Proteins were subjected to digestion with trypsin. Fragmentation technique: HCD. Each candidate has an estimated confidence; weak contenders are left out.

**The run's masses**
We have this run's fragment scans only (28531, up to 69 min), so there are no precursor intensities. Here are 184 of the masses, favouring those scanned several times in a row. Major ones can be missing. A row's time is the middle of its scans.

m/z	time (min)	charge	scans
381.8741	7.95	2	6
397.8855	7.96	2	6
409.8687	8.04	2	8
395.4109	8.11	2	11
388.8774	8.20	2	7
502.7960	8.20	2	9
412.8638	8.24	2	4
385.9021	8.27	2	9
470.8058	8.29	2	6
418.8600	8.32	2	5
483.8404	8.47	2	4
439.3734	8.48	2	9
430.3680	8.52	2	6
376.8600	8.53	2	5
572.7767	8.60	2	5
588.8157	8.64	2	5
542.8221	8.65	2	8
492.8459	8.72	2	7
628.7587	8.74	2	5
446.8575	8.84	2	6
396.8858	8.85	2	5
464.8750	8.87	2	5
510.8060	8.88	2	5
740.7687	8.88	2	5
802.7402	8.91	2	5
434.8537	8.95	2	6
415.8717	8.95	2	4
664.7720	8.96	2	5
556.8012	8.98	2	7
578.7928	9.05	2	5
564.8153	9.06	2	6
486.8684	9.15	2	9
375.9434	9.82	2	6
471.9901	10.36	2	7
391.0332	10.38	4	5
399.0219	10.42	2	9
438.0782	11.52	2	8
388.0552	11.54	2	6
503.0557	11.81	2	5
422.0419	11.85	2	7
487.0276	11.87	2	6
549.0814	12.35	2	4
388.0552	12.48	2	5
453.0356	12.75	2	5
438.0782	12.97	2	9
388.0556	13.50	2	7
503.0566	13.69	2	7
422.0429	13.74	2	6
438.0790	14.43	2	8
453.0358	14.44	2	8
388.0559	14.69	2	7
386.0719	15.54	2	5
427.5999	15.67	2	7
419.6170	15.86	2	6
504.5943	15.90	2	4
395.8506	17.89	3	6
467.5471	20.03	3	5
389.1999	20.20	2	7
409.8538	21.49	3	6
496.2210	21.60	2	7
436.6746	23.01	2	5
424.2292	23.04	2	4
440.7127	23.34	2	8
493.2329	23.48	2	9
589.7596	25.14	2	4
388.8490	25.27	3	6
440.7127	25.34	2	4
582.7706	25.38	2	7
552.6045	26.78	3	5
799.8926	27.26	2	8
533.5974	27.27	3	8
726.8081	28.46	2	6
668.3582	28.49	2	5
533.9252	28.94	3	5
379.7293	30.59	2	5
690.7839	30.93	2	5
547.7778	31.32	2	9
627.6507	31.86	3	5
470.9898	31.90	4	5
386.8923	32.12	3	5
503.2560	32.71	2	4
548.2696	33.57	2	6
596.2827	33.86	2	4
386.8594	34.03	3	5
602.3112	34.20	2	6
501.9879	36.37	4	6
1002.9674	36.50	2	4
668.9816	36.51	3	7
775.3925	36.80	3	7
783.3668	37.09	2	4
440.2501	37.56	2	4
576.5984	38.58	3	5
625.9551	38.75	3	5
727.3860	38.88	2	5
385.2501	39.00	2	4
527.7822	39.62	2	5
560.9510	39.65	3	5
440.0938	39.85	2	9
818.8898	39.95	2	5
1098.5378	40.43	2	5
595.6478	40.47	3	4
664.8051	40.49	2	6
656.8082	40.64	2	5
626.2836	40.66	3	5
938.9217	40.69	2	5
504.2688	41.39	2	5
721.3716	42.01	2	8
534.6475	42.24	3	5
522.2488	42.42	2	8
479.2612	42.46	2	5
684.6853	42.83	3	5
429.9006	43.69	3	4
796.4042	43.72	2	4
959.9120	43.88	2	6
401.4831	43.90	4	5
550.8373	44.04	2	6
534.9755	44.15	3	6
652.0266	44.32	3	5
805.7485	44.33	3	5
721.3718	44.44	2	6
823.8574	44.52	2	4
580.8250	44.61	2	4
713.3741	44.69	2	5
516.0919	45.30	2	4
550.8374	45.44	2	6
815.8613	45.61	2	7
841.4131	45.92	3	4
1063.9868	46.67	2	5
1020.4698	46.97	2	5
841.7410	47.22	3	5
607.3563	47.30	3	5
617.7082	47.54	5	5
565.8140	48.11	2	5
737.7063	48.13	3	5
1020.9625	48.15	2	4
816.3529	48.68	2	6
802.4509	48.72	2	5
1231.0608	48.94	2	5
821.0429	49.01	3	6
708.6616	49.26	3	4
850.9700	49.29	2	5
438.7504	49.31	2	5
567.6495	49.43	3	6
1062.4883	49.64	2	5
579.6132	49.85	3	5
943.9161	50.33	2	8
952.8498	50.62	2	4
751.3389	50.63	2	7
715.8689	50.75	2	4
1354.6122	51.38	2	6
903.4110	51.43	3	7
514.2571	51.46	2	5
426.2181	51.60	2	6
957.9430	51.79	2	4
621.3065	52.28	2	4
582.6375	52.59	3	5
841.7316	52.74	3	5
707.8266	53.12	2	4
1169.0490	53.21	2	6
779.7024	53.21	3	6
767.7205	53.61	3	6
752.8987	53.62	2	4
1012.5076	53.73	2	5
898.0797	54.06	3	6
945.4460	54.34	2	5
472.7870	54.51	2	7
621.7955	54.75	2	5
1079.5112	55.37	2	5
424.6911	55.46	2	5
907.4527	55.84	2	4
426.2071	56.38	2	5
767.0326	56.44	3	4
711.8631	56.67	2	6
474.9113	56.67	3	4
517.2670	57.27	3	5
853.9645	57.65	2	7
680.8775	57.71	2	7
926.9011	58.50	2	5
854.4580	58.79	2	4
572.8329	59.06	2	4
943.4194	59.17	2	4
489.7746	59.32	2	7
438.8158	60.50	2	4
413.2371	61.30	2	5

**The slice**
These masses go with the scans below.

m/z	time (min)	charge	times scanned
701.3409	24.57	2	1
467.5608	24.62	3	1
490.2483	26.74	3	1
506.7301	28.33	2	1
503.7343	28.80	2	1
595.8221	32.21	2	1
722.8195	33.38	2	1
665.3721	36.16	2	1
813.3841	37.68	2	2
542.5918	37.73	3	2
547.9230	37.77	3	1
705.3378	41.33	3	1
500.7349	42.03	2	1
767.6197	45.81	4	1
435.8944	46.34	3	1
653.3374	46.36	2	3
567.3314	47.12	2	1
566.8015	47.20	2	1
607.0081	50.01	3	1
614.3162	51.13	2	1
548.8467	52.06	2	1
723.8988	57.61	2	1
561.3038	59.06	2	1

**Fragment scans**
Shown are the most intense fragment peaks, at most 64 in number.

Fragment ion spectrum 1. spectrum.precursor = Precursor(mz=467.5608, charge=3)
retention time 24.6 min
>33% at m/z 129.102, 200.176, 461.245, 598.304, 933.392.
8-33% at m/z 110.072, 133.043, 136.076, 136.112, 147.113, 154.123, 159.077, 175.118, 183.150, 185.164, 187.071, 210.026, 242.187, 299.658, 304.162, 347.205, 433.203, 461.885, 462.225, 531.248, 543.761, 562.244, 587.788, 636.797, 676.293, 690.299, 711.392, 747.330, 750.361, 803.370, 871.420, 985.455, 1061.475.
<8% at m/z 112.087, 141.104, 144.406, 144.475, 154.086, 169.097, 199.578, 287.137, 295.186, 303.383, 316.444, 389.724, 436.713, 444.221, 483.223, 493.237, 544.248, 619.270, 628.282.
First choice: KGETNC[+57.0215]LHNATR - 0.99
Assignments:
* 175.12 = y1 +R
* 347.21 = y3 +AT
* 461.25 = y4 +N
* 598.30 = y5 +H
* 299.66 = y5^2
* 711.39 = y6 +L
* 871.42 = y7 +C[+57.0215]
* 985.46 = y8 +N
* 493.24 = y8^2
* 543.76 = y9^2 +T
* 636.80 = y11^2 +GE
* 690.30 = b6
* 803.37 = b7 +L
* 444.22 = y4-NH3
* 628.28 = y11-NH3^2
* 169.10 = b2-NH3
* 461.89 = prec-NH3^3
* 287.14 = internal NAT
* 110.07 = Imm-H
* 112.09 = Imm-R-NH3
* 133.04 = Imm-C(cam)

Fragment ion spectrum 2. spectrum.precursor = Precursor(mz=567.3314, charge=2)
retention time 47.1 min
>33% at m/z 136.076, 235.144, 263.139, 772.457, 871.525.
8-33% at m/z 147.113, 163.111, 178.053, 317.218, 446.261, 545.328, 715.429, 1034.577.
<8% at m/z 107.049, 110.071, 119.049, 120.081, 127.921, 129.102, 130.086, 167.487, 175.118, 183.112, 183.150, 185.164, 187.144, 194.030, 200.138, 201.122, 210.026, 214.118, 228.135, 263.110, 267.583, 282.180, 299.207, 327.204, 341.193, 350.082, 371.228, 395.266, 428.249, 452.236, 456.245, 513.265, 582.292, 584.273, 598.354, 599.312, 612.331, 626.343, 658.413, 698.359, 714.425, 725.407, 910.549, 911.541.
First choice: VYVGGLVEGIK - 0.99
Assignments:
* 147.11 = y1 +K
* 317.22 = y3 +GI
* 446.26 = y4 +E
* 545.33 = y5 +V
* 658.41 = y6 +L
* 715.43 = y7 +G
* 772.46 = y8 +G
* 871.53 = y9 +V
* 1034.58 = y10 +Y
* 263.14 = b2 +VY
* 129.10 = y1-H2O
* 130.09 = y1-NH3
* 299.21 = y3-H2O
* 428.25 = y4-H2O
* 235.14 = a2
* 214.12 = internal VGG
* 228.14 = internal GGL
* 327.20 = internal VGGL
* 136.08 = Imm-Y

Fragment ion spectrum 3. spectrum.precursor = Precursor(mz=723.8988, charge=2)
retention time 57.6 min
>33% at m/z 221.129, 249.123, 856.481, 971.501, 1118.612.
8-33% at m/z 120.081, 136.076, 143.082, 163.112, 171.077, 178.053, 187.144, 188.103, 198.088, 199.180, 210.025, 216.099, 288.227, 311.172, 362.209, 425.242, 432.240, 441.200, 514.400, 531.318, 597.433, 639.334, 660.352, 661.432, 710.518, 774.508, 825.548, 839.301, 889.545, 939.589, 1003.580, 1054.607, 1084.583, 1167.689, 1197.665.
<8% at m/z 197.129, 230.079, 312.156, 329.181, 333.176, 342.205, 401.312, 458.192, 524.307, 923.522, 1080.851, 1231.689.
First choice: TFLIDPVEVVGEK with an M+1 precursor - 0.65; TFLIDPVEVVEGK with an M+1 precursor - 0.35
The fragments do not clearly separate these candidates.
Assignments under the best match:
* 333.18 = y3 +GEK
* 432.24 = y4 +V
* 531.32 = y5 +V
* 660.35 = y6 +E
* 856.48 = y8 +PV
* 971.50 = y9 +D
* 1084.58 = y10 +I
* 1197.67 = y11 +L
* 249.12 = b2 +TF
* 362.21 = b3 +L
* 221.13 = a2
* 197.13 = internal PV
* 312.16 = internal DPV
* 524.31 = internal PVEVV
* 120.08 = Imm-F

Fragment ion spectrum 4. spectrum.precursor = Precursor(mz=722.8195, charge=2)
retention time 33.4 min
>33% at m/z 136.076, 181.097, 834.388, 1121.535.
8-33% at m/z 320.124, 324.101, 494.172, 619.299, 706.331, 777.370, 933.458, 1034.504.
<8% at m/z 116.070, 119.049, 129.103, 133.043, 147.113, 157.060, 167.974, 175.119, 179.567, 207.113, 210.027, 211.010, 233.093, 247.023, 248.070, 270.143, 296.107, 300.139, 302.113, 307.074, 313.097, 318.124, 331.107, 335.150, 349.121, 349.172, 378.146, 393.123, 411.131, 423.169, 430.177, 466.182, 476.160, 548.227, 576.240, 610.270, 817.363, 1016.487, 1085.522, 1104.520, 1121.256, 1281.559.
First choice: YC[+57.0215]STVGASGNLC[+57.0215]R - 0.99
Assignments:
* 175.12 = y1 +R
* 335.15 = y2 +C[+57.0215]
* 619.30 = y5 +GNL
* 706.33 = y6 +S
* 777.37 = y7 +A
* 834.39 = y8 +G
* 933.46 = y9 +V
* 1034.50 = y10 +T
* 1121.54 = y11 +S
* 1281.56 = y12 +C[+57.0215]
* 324.10 = b2 +YC[+57.0215]
* 411.13 = b3 +S
* 318.12 = y2-NH3
* 817.36 = y8-NH3
* 1016.49 = y10-H2O
* 1104.52 = y11-NH3
* 393.12 = b3-H2O
* 494.17 = b4-H2O
* 296.11 = a2
* 248.07 = internal C[+57.0215]S
* 331.11 = internal C[+57.0215]ST-H2O
* 349.12 = internal C[+57.0215]ST
* 133.04 = Imm-C(cam)
* 136.08 = Imm-Y

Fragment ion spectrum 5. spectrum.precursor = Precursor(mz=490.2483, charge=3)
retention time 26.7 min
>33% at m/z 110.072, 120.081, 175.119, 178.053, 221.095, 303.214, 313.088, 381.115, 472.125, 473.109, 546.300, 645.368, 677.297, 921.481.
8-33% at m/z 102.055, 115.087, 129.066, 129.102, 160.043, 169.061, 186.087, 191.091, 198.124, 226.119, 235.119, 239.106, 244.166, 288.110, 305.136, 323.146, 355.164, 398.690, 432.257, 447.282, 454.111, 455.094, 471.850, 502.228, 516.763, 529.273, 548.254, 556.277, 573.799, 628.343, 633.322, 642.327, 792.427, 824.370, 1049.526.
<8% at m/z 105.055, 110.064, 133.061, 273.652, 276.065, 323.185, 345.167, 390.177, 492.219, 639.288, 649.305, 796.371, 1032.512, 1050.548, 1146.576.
First choice: GQHPQEFVNEKR - 0.99
Assignments:
* 175.12 = y1 +R
* 303.21 = y2 +K
* 432.26 = y3 +E
* 546.30 = y4 +N
* 273.65 = y4^2
* 645.37 = y5 +V
* 323.19 = y5^2
* 792.43 = y6 +F
* 921.48 = y7 +E
* 1049.53 = y8 +Q
* 1146.58 = y9 +P
* 573.80 = y9^2
* 642.33 = y10^2 +H
* 186.09 = b2 +GQ
* 323.15 = b3 +H
* 548.25 = b5 +PQ
* 677.30 = b6 +E
* 824.37 = b7 +F
* 529.27 = y4-NH3
* 628.34 = y5-NH3
* 1032.51 = y8-NH3
* 516.76 = y8-NH3^2
* 633.32 = y10-H2O^2
* 169.06 = b2-NH3
* 305.14 = b3-H2O
* 639.29 = b11-NH3^2
* 649.31 = a6
* 796.37 = a7
* 198.12 = internal PQ-CO
* 226.12 = internal PQ
* 235.12 = internal HP
* 492.22 = internal HPQE
* 502.23 = internal PQEF
* 102.06 = Imm-E
* 110.07 = Imm-H
* 120.08 = Imm-F

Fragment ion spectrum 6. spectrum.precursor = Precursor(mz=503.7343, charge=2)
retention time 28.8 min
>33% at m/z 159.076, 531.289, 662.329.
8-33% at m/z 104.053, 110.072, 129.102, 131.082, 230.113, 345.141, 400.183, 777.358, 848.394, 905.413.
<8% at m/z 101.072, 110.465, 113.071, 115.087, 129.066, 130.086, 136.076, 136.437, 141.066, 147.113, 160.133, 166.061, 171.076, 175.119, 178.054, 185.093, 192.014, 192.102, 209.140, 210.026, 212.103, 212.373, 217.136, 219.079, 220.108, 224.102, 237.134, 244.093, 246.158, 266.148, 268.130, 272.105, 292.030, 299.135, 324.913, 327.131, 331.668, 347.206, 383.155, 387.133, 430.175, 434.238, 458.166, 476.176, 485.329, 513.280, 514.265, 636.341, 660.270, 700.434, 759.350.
First choice: TGADMPSTAR - 0.99
Assignments:
* 175.12 = y1 +R
* 246.16 = y2 +A
* 347.21 = y3 +T
* 434.24 = y4 +S
* 531.29 = y5 +P
* 266.15 = y5^2
* 662.33 = y6 +M
* 331.67 = y6^2
* 777.36 = y7 +D
* 848.39 = y8 +A
* 905.41 = y9 +G
* 159.08 = b2 +TG
* 230.11 = b3 +A
* 345.14 = b4 +D
* 476.18 = b5 +M
* 660.27 = b7 +PS
* 513.28 = y5-H2O
* 514.27 = y5-NH3
* 759.35 = y7-H2O
* 141.07 = b2-H2O
* 212.10 = b3-H2O
* 327.13 = b4-H2O
* 458.17 = b5-H2O
* 131.08 = a2
* 101.07 = internal GA-CO
* 129.07 = internal GA
* 185.09 = internal PS
* 244.09 = internal GAD
* 104.05 = Imm-M

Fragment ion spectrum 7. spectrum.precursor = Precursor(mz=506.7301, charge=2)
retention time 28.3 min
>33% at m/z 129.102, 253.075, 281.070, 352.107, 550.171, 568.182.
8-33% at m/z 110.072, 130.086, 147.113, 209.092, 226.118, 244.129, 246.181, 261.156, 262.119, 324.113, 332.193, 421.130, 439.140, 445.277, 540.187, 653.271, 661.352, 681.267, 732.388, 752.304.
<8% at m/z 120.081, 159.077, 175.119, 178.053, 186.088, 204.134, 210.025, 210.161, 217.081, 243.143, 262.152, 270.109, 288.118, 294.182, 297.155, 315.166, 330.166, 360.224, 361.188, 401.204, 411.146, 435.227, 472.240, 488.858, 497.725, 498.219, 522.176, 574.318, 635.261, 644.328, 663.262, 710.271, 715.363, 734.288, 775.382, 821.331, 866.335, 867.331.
First choice: C[+39.9949]HASEIANK - 0.90
Assignments:
* 147.11 = y1 +K
* 261.16 = y2 +N
* 332.19 = y3 +A
* 445.28 = y4 +I
* 574.32 = y5 +E
* 661.35 = y6 +S
* 732.39 = y7 +A
* 435.23 = y8^2 +H
* 281.07 = b2 +C[+39.9949]H
* 352.11 = b3 +A
* 439.14 = b4 +S
* 568.18 = b5 +E
* 681.27 = b6 +I
* 752.30 = b7 +A
* 129.10 = y1-H2O
* 130.09 = y1-NH3
* 243.14 = y2-H2O
* 244.13 = y2-NH3
* 315.17 = y3-NH3
* 644.33 = y6-NH3
* 715.36 = y7-NH3
* 421.13 = b4-H2O
* 550.17 = b5-H2O
* 663.26 = b6-H2O
* 734.29 = b7-H2O
* 253.08 = a2
* 324.11 = a3
* 411.15 = a4
* 540.19 = a5
* 653.27 = a6
* 497.73 = prec-H2O^2
* 498.22 = prec-NH3^2
* 159.08 = internal AS
* 186.09 = internal AN
* 217.08 = internal SE
* 270.11 = internal ASE-H2O
* 288.12 = internal ASE
* 330.17 = internal SEI
* 401.20 = internal ASEI
* 110.07 = Imm-H

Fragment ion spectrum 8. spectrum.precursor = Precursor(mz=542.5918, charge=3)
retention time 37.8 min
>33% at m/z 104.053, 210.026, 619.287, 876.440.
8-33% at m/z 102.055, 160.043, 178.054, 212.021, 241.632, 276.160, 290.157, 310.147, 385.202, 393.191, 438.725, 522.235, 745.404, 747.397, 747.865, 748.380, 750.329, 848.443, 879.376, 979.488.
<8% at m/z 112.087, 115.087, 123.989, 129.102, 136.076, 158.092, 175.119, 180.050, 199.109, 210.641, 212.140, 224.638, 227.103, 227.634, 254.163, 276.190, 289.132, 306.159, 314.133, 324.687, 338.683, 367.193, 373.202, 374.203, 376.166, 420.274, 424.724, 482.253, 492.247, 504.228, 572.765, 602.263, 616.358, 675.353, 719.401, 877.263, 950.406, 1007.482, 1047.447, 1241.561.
First choice: MPRPPPAEMPESMR - 0.99
Assignments:
* 175.12 = y1 +R
* 306.16 = y2 +M
* 393.19 = y3 +S
* 522.24 = y4 +E
* 619.29 = y5 +P
* 310.15 = y5^2
* 750.33 = y6 +M
* 879.38 = y7 +E
* 950.41 = y8 +A
* 572.77 = y10^2 +PP
* 1241.56 = y11 +P
* 747.87 = y13^2 +PR
* 385.20 = b3 +MPR
* 482.25 = b4 +P
* 241.63 = b4^2
* 290.16 = b5^2 +P
* 338.68 = b6^2 +P
* 747.40 = b7 +A
* 374.20 = b7^2
* 876.44 = b8 +E
* 438.73 = b8^2
* 1007.48 = b9 +M
* 158.09 = y1-NH3
* 289.13 = y2-NH3
* 376.17 = y3-NH3
* 504.23 = y4-H2O
* 602.26 = y5-NH3
* 367.19 = b3-H2O
* 719.40 = a7
* 848.44 = a8
* 979.49 = a9
* 199.11 = internal PE-CO
* 227.10 = internal PE
* 254.16 = internal PR
* 314.13 = internal PES
* 492.25 = internal PPPAE
* 616.36 = internal PRPPPA
* 102.06 = Imm-E
* 104.05 = Imm-M
* 112.09 = Imm-R-NH3

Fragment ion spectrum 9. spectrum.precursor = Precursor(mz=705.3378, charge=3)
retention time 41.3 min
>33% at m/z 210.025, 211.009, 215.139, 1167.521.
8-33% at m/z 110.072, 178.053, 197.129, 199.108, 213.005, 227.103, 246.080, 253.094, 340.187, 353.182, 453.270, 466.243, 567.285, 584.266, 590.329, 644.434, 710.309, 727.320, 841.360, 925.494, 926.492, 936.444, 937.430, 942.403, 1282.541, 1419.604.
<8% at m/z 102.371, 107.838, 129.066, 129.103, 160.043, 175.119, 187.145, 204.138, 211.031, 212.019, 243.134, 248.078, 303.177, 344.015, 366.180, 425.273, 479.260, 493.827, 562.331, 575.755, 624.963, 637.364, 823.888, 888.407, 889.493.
First choice: EIPEIIHDPQTNC[+57.0215]TYQR - 0.99
Assignments:
* 175.12 = y1 +R
* 303.18 = y2 +Q
* 466.24 = y3 +Y
* 567.29 = y4 +T
* 727.32 = y5 +C[+57.0215]
* 841.36 = y6 +N
* 942.40 = y7 +T
* 1167.52 = y9 +PQ
* 584.27 = y9^2
* 1282.54 = y10 +D
* 1419.60 = y11 +H
* 710.31 = y11^2
* 936.44 = y15^2
* 243.13 = b2 +EI
* 340.19 = b3 +P
* 575.76 = y9-NH3^2
* 215.14 = a2
* 366.18 = internal IHD
* 453.27 = internal IPEI
* 479.26 = internal IIHD
* 590.33 = internal PEIIH
* 110.07 = Imm-H

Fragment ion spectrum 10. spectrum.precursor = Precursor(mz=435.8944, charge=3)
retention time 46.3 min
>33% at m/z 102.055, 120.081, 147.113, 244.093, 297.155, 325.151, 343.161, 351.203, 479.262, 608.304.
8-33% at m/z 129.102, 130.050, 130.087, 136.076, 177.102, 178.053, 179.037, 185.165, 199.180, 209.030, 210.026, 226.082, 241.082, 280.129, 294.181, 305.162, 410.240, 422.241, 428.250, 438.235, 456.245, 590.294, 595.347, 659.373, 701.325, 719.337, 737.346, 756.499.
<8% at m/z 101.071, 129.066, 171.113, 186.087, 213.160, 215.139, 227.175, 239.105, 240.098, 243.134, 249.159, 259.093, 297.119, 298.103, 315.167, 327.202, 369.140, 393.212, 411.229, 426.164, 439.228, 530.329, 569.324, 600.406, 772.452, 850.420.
First choice: ENVLIEEGAGFK - 0.99
Assignments:
* 147.11 = y1 +K
* 294.18 = y2 +F
* 351.20 = y3 +G
* 422.24 = y4 +A
* 479.26 = y5 +G
* 608.30 = y6 +E
* 737.35 = y7 +E
* 244.09 = b2 +EN
* 343.16 = b3 +V
* 456.25 = b4 +L
* 569.32 = b5 +I
* 129.10 = y1-H2O
* 130.09 = y1-NH3
* 590.29 = y6-H2O
* 719.34 = y7-H2O
* 226.08 = b2-H2O
* 325.15 = b3-H2O
* 438.24 = b4-H2O
* 102.06 = a1
* 315.17 = a3
* 428.25 = a4
* 101.07 = internal GA-CO
* 129.07 = internal GA
* 185.17 = internal VL-CO
* 186.09 = internal GAG
* 199.18 = internal LI-CO
* 213.16 = internal VL
* 215.14 = internal IE-CO
* 227.18 = internal LI
* 241.08 = internal EE-H2O
* 243.13 = internal IE
* 259.09 = internal EE
* 327.20 = internal NVL
* 120.08 = Imm-F

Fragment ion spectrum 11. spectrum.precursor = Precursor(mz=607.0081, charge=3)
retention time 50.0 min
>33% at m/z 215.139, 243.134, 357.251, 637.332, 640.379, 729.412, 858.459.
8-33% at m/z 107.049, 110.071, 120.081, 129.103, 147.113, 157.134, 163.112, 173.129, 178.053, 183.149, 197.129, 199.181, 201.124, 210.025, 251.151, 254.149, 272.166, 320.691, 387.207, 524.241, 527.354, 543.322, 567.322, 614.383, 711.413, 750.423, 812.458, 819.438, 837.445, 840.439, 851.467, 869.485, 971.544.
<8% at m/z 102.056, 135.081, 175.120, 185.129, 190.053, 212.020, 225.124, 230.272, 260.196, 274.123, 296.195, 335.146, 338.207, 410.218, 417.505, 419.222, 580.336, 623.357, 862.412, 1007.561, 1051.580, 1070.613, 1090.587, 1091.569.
First choice: HLGSELLSLGTAPPASLR - 0.99
Assignments:
* 175.12 = y1 +R
* 543.32 = y5
* 272.17 = y5^2
* 640.38 = y6 +P
* 320.69 = y6^2
* 711.41 = y7 +A
* 812.46 = y8 +T
* 869.49 = y9 +G
* 251.15 = b2 +HL
* 524.24 = b5 +GSE
* 637.33 = b6 +L
* 750.42 = b7 +L
* 837.45 = b8 +S
* 419.22 = b8^2
* 1007.56 = b10 +LG
* 623.36 = y6-NH3
* 851.47 = y9-H2O
* 1051.58 = y11-H2O
* 819.44 = b8-H2O
* 410.22 = b8-H2O^2
* 1090.59 = b11-H2O
* 173.13 = internal LS-CO
* 201.12 = internal LS
* 215.14 = internal EL-CO
* 225.12 = internal EL-H2O
* 243.13 = internal EL
* 102.06 = Imm-E
* 110.07 = Imm-H

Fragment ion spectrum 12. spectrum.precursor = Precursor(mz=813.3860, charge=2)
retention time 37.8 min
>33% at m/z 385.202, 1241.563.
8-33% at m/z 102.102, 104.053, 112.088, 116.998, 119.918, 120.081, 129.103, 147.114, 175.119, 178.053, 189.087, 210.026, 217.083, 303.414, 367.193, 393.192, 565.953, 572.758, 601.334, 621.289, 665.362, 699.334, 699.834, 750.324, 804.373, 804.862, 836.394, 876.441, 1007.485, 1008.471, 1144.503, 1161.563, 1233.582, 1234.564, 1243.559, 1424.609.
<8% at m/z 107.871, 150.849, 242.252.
Same neutral mass as scan 8, in a different charge state and at about the same time. Shared peaks include that scan's b3, b8, b9, y1, y3, y6, y10^2 and y11.
First choice: MPRPPPAEMPESMR - 0.99
Assignments:
* 175.12 = y1 +R
* 393.19 = y3 +SM
* 750.32 = y6 +MPE
* 1144.50 = y10
* 572.76 = y10^2
* 1241.56 = y11 +P
* 621.29 = y11^2
* 699.33 = y12^2 +R
* 385.20 = b3 +MPR
* 876.44 = b8
* 1007.49 = b9 +M
* 1233.58 = b11 +PE
* 367.19 = b3-H2O
* 804.37 = prec-H2O^2
* 804.86 = prec-NH3^2
* 189.09 = internal ES-CO
* 217.08 = internal ES
* 104.05 = Imm-M
* 112.09 = Imm-R-NH3
* 699.83 = y12^2 isotope

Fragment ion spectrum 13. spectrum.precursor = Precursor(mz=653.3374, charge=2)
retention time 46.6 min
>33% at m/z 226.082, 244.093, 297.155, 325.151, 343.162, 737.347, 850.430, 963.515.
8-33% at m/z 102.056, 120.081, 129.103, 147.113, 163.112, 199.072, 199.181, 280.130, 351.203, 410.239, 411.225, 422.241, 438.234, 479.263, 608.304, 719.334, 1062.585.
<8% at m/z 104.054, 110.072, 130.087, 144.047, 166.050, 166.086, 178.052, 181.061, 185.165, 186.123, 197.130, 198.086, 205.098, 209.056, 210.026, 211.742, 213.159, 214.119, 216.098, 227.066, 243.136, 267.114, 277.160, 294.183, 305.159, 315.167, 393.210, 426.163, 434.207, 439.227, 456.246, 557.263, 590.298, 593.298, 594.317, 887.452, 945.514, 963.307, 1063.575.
The same neutral mass as scan 10, at another charge and at about the same time. Recurring here: that scan's b4, y1, y2, y3, y4, y5, y6 and y7.
First choice: ENVLIEEGAGFK - 0.99
Assignments:
* 147.11 = y1 +K
* 294.18 = y2 +F
* 351.20 = y3 +G
* 422.24 = y4 +A
* 479.26 = y5 +G
* 608.30 = y6 +E
* 737.35 = y7 +E
* 850.43 = y8 +I
* 963.52 = y9 +L
* 1062.59 = y10 +V
* 244.09 = b2 +EN
* 343.16 = b3 +V
* 456.25 = b4 +L
* 129.10 = y1-H2O
* 130.09 = y1-NH3
* 590.30 = y6-H2O
* 719.33 = y7-H2O
* 945.51 = y9-H2O
* 226.08 = b2-H2O
* 227.07 = b2-NH3
* 325.15 = b3-H2O
* 438.23 = b4-H2O
* 102.06 = a1
* 216.10 = a2
* 315.17 = a3
* 185.17 = internal VL-CO
* 186.12 = internal NV-CO
* 205.10 = internal GF
* 213.16 = internal VL
* 214.12 = internal NV
* 243.14 = internal IE
* 120.08 = Imm-F

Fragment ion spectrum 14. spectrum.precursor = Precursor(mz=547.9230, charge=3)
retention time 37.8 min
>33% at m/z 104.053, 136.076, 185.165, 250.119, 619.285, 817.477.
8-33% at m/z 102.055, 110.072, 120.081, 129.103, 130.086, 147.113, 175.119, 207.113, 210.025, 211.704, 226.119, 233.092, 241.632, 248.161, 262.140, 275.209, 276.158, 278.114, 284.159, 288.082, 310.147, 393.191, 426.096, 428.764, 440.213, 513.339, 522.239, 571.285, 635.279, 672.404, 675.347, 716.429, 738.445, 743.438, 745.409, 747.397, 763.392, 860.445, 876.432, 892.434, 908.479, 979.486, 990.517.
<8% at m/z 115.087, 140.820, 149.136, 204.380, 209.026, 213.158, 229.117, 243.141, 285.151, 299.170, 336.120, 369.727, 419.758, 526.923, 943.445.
Relative to scan 12, this peptide measures about 15.99 Da heavier. Shared peaks include scan 12's b8, y1 and y3.
First choice: MPRPPPAEM[+15.9949]PESMR - 0.80; M[+15.9949]PRPPPAEMPESMR - 0.15
Positional isomers that this scan does not fully resolve.
Assignments under the best match:
* 175.12 = y1 +R
* 393.19 = y3 +SM
* 522.24 = y4 +E
* 619.29 = y5 +P
* 310.15 = y5^2
* 241.63 = b4^2
* 747.40 = b7 +PPA
* 876.43 = b8 +E
* 102.06 = Imm-E
* 104.05 = Imm-M

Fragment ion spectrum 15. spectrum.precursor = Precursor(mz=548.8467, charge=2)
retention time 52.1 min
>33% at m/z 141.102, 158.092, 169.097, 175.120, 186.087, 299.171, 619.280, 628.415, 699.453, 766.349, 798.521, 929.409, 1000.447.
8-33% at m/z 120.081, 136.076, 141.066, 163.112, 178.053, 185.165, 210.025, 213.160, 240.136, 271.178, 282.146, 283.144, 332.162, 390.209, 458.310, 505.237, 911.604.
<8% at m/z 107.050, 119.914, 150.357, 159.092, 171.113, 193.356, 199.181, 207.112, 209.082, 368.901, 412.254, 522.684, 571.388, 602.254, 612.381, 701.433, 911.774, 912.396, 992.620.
First choice: NAIVAGLAVLR - 0.99
Assignments:
* 175.12 = y1 +R
* 458.31 = y4 +AVL
* 571.39 = y5 +L
* 628.42 = y6 +G
* 699.45 = y7 +A
* 798.52 = y8 +V
* 911.60 = y9 +I
* 186.09 = b2 +NA
* 299.17 = b3 +I
* 282.15 = b3-NH3
* 158.09 = a2
* 271.18 = a3
* 171.11 = internal VA
* 185.17 = internal IV-CO
* 213.16 = internal IV

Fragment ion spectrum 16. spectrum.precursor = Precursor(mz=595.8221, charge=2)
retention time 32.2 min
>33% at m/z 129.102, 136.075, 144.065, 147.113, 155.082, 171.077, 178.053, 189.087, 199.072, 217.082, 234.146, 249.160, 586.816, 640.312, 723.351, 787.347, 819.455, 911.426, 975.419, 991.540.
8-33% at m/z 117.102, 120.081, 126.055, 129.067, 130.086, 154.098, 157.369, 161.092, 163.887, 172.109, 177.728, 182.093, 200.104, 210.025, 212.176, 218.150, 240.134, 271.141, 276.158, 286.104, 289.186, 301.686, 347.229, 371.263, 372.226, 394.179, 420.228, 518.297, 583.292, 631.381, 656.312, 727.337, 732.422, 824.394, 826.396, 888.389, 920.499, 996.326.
First choice: QAATSTANVLSK - 0.99
Assignments:
* 147.11 = y1 +K
* 234.15 = y2 +S
* 347.23 = y3 +L
* 631.38 = y6 +ANV
* 732.42 = y7 +T
* 819.46 = y8 +S
* 920.50 = y9 +T
* 991.54 = y10 +A
* 200.10 = b2 +QA
* 271.14 = b3 +A
* 129.10 = y1-H2O
* 130.09 = y1-NH3
* 182.09 = b2-H2O
* 727.34 = b8-H2O
* 826.40 = b9-H2O
* 172.11 = a2
* 586.82 = prec-H2O^2
Likely co-fragmented peptide: DTSTM[+15.9949]GYMAAK/2 at m/z 596.26, with b2 217.08, y2 218.15, y3 289.19, y4 420.23, y5 583.29, y6 640.31, y7 787.35

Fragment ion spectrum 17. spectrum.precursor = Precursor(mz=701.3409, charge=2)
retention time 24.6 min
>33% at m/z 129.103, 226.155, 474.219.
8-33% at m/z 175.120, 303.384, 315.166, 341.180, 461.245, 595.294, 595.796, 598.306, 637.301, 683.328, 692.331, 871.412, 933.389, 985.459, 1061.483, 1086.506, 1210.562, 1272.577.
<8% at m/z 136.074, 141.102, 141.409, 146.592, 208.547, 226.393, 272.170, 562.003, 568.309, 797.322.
First choice: KGETNC[+57.0215]LHNATR with an M+1 precursor - 0.99
Assignments:
* 175.12 = y1 +R
* 461.25 = y4 +NAT
* 598.31 = y5 +H
* 871.41 = y7 +C[+57.0215]L
* 985.46 = y8 +N
* 1086.51 = y9 +T
* 1272.58 = y11 +GE
* 315.17 = b3 +KGE
* 692.33 = prec-NH3^2

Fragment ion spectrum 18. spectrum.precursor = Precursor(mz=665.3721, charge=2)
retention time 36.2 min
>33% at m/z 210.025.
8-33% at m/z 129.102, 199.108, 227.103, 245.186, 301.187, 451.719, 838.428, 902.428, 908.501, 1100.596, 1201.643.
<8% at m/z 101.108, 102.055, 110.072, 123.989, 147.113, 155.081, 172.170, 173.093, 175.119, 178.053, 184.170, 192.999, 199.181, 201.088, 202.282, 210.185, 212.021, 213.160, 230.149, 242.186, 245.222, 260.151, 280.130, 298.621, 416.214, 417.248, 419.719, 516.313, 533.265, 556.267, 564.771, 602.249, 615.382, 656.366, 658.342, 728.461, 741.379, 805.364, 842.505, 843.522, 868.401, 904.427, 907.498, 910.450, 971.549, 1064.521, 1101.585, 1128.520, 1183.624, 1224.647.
First choice: KTEENLVVIER - 0.90
Assignments:
* 175.12 = y1 +R
* 417.25 = y3 +IE
* 516.31 = y4 +V
* 615.38 = y5 +V
* 728.46 = y6 +L
* 842.51 = y7 +N
* 971.55 = y8 +E
* 1100.60 = y9 +E
* 1201.64 = y10 +T
* 230.15 = b2 +KT
* 1183.62 = y10-H2O
* 101.11 = a1
* 656.37 = prec-H2O^2
* 102.06 = Imm-E
Likely co-fragmented peptide: EAPEPM[+15.9949]ELDGPK/2 at m/z 664.80, with y1 147.11, b2 201.09, y3 301.19, y4 416.21, y6 658.34, y8 902.43, y10 1128.52

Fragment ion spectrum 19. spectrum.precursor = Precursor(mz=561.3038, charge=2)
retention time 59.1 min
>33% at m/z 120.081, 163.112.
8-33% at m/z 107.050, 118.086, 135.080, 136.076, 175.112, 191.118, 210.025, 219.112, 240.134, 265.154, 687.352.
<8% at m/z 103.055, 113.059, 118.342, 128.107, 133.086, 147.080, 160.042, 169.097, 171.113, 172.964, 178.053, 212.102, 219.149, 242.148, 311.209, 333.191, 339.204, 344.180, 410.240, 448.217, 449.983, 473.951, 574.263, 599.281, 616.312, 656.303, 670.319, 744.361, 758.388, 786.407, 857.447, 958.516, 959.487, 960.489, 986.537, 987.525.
First choice: IGYNPAAVAFV - 0.99
Assignments:
* 118.09 = y1 +V
* 265.15 = y2 +F
* 171.11 = b2 +IG
* 448.22 = b4 +YN
* 616.31 = b6 +PA
* 687.35 = b7 +A
* 786.41 = b8 +V
* 857.45 = b9 +A
* 599.28 = b6-NH3
* 670.32 = b7-NH3
* 169.10 = internal PA
* 191.12 = internal AF-CO
* 212.10 = internal NP
* 219.11 = internal AF
* 240.13 = internal PAA
* 242.15 = internal AAV
* 339.20 = internal PAAV
* 410.24 = internal PAAVA
* 120.08 = Imm-F
* 136.08 = Imm-Y

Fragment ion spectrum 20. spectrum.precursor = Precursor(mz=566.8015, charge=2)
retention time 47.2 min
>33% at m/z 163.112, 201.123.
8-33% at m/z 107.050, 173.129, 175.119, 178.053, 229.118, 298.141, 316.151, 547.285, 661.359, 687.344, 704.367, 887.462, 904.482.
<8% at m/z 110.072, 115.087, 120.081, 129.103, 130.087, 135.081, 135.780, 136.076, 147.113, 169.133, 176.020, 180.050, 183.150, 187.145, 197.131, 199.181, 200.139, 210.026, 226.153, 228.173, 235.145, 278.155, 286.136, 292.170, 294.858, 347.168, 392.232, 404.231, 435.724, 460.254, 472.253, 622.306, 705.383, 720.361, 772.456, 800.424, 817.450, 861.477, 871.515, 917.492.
First choice: DLSIR[+0.9840]SLGDR - 0.90
Assignments:
* 175.12 = y1 +R
* 347.17 = y3 +GD
* 460.25 = y4 +L
* 547.29 = y5 +S
* 704.37 = y6 +R[+0.9840]
* 817.45 = y7 +I
* 904.48 = y8 +S
* 229.12 = b2 +DL
* 316.15 = b3 +S
* 687.34 = y6-NH3
* 800.42 = y7-NH3
* 887.46 = y8-NH3
* 298.14 = b3-H2O
* 201.12 = a2

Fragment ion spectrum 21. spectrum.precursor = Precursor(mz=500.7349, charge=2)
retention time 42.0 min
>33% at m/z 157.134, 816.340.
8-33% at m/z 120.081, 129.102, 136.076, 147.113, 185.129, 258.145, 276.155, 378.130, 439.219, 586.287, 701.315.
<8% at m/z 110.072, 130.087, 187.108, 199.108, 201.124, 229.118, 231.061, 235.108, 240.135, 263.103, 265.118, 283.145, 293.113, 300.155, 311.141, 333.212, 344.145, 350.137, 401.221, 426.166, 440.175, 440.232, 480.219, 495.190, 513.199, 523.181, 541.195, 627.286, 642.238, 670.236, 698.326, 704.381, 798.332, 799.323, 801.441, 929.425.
First choice: ALDDFYEK - 0.99
Assignments:
* 147.11 = y1 +K
* 276.16 = y2 +E
* 439.22 = y3 +Y
* 586.29 = y4 +F
* 701.32 = y5 +D
* 816.34 = y6 +D
* 929.43 = y7 +L
* 185.13 = b2 +AL
* 300.16 = b3 +D
* 129.10 = y1-H2O
* 130.09 = y1-NH3
* 258.15 = y2-H2O
* 798.33 = y6-H2O
* 157.13 = a2
* 201.12 = internal LD-CO
* 229.12 = internal LD
* 231.06 = internal DD
* 235.11 = internal DF-CO
* 263.10 = internal DF
* 265.12 = internal YE-CO
* 283.15 = internal FY-CO
* 293.11 = internal YE
* 311.14 = internal FY
* 344.15 = internal LDD
* 378.13 = internal DDF
* 426.17 = internal DFY
* 541.20 = internal DDFY
* 120.08 = Imm-F
* 136.08 = Imm-Y

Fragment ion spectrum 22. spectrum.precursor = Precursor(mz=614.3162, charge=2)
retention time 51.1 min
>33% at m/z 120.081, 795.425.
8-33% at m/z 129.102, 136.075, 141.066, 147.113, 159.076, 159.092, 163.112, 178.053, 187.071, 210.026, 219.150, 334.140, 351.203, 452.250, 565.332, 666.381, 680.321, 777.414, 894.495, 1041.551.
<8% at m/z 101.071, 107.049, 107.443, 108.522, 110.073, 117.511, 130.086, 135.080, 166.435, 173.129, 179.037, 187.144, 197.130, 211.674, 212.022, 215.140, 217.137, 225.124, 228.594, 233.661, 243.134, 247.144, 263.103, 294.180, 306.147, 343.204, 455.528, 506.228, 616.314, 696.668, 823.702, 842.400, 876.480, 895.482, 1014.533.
First choice: GEFVETLTGFK - 0.99
Assignments:
* 147.11 = y1 +K
* 294.18 = y2 +F
* 351.20 = y3 +G
* 452.25 = y4 +T
* 565.33 = y5 +L
* 666.38 = y6 +T
* 795.43 = y7 +E
* 894.50 = y8 +V
* 1041.55 = y9 +F
* 187.07 = b2 +GE
* 334.14 = b3 +F
* 129.10 = y1-H2O
* 130.09 = y1-NH3
* 777.41 = y7-H2O
* 876.48 = y8-H2O
* 159.08 = a2
* 306.15 = a3
* 187.14 = internal TL-CO
* 197.13 = internal TL-H2O
* 215.14 = internal TL
* 219.15 = internal FV-CO
* 247.14 = internal FV
* 120.08 = Imm-F

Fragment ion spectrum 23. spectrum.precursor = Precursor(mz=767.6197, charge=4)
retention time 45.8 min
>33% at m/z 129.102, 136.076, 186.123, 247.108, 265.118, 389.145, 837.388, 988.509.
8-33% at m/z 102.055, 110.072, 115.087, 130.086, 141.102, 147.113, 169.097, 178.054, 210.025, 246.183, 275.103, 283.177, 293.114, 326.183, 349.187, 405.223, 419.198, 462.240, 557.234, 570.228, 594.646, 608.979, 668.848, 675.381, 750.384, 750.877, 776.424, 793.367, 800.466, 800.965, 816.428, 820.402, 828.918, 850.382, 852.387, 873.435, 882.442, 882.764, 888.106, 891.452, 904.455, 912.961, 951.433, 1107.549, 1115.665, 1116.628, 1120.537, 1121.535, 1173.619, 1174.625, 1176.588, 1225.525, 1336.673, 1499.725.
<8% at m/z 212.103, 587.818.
First choice: EYNPAVHGPYDPAR[+0.9840]YYGKPDTPFGQVK - 0.40
Assignments:
* 147.11 = y1 +K
* 246.18 = y2 +V
* 675.38 = y6
* 776.42 = y7 +T
* 891.45 = y8 +D
* 988.51 = y9 +P
* 1173.62 = y11 +GK
* 1336.67 = y12 +Y
* 668.85 = y12^2
* 1499.73 = y13 +Y
* 750.38 = y13^2
* 828.92 = y14^2 +R[+0.9840]
* 912.96 = y16^2 +PA
* 608.98 = y16^3
* 293.11 = b2 +EY
* 129.10 = y1-H2O
* 130.09 = y1-NH3
* 873.44 = y8-H2O
* 820.40 = y14-NH3^2
* 904.46 = y16-NH3^2
* 1120.54 = y20-NH3^2
* 275.10 = b2-H2O
* 389.15 = b3-H2O
* 557.23 = b5-H2O
* 793.37 = b7-H2O
* 850.38 = b8-H2O
* 1225.53 = b11-H2O
* 102.06 = a1
* 265.12 = a2
* 141.10 = internal PA-CO
* 169.10 = internal PA
* 186.12 = internal GK
* 212.10 = internal NP
* 283.18 = internal GKP
* 326.18 = internal PAR[+0.9840]
* 349.19 = internal YGK
* 405.22 = internal PAVH
* 110.07 = Imm-H
* 136.08 = Imm-Y
* 1174.63 = y11 isotope

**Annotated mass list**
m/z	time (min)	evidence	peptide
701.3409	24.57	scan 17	KGETNC[+57.0215]LHNATR with an M+1 precursor
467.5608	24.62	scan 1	KGETNC[+57.0215]LHNATR
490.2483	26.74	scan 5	GQHPQEFVNEKR
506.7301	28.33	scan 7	C[+39.9949]HASEIANK
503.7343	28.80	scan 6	TGADMPSTAR
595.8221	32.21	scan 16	QAATSTANVLSK
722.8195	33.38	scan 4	YC[+57.0215]STVGASGNLC[+57.0215]R
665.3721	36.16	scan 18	KTEENLVVIER
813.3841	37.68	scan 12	MPRPPPAEMPESMR
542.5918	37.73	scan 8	MPRPPPAEMPESMR
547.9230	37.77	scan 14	MPRPPPAEM[+15.9949]PESMR (site uncertain)
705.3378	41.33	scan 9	EIPEIIHDPQTNC[+57.0215]TYQR
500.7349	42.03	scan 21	ALDDFYEK
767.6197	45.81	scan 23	EYNPAVHGPYDPAR[+0.9840]YYGKPDTPFGQVK (only a guess)
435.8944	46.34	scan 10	ENVLIEEGAGFK
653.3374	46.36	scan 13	ENVLIEEGAGFK
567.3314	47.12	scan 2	VYVGGLVEGIK
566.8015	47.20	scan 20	DLSIR[+0.9840]SLGDR
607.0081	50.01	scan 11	HLGSELLSLGTAPPASLR
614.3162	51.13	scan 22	GEFVETLTGFK
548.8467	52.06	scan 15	NAIVAGLAVLR
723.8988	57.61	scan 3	TFLIDPVEVVGEK with an M+1 precursor (uncertain)
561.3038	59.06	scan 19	IGYNPAAVAFV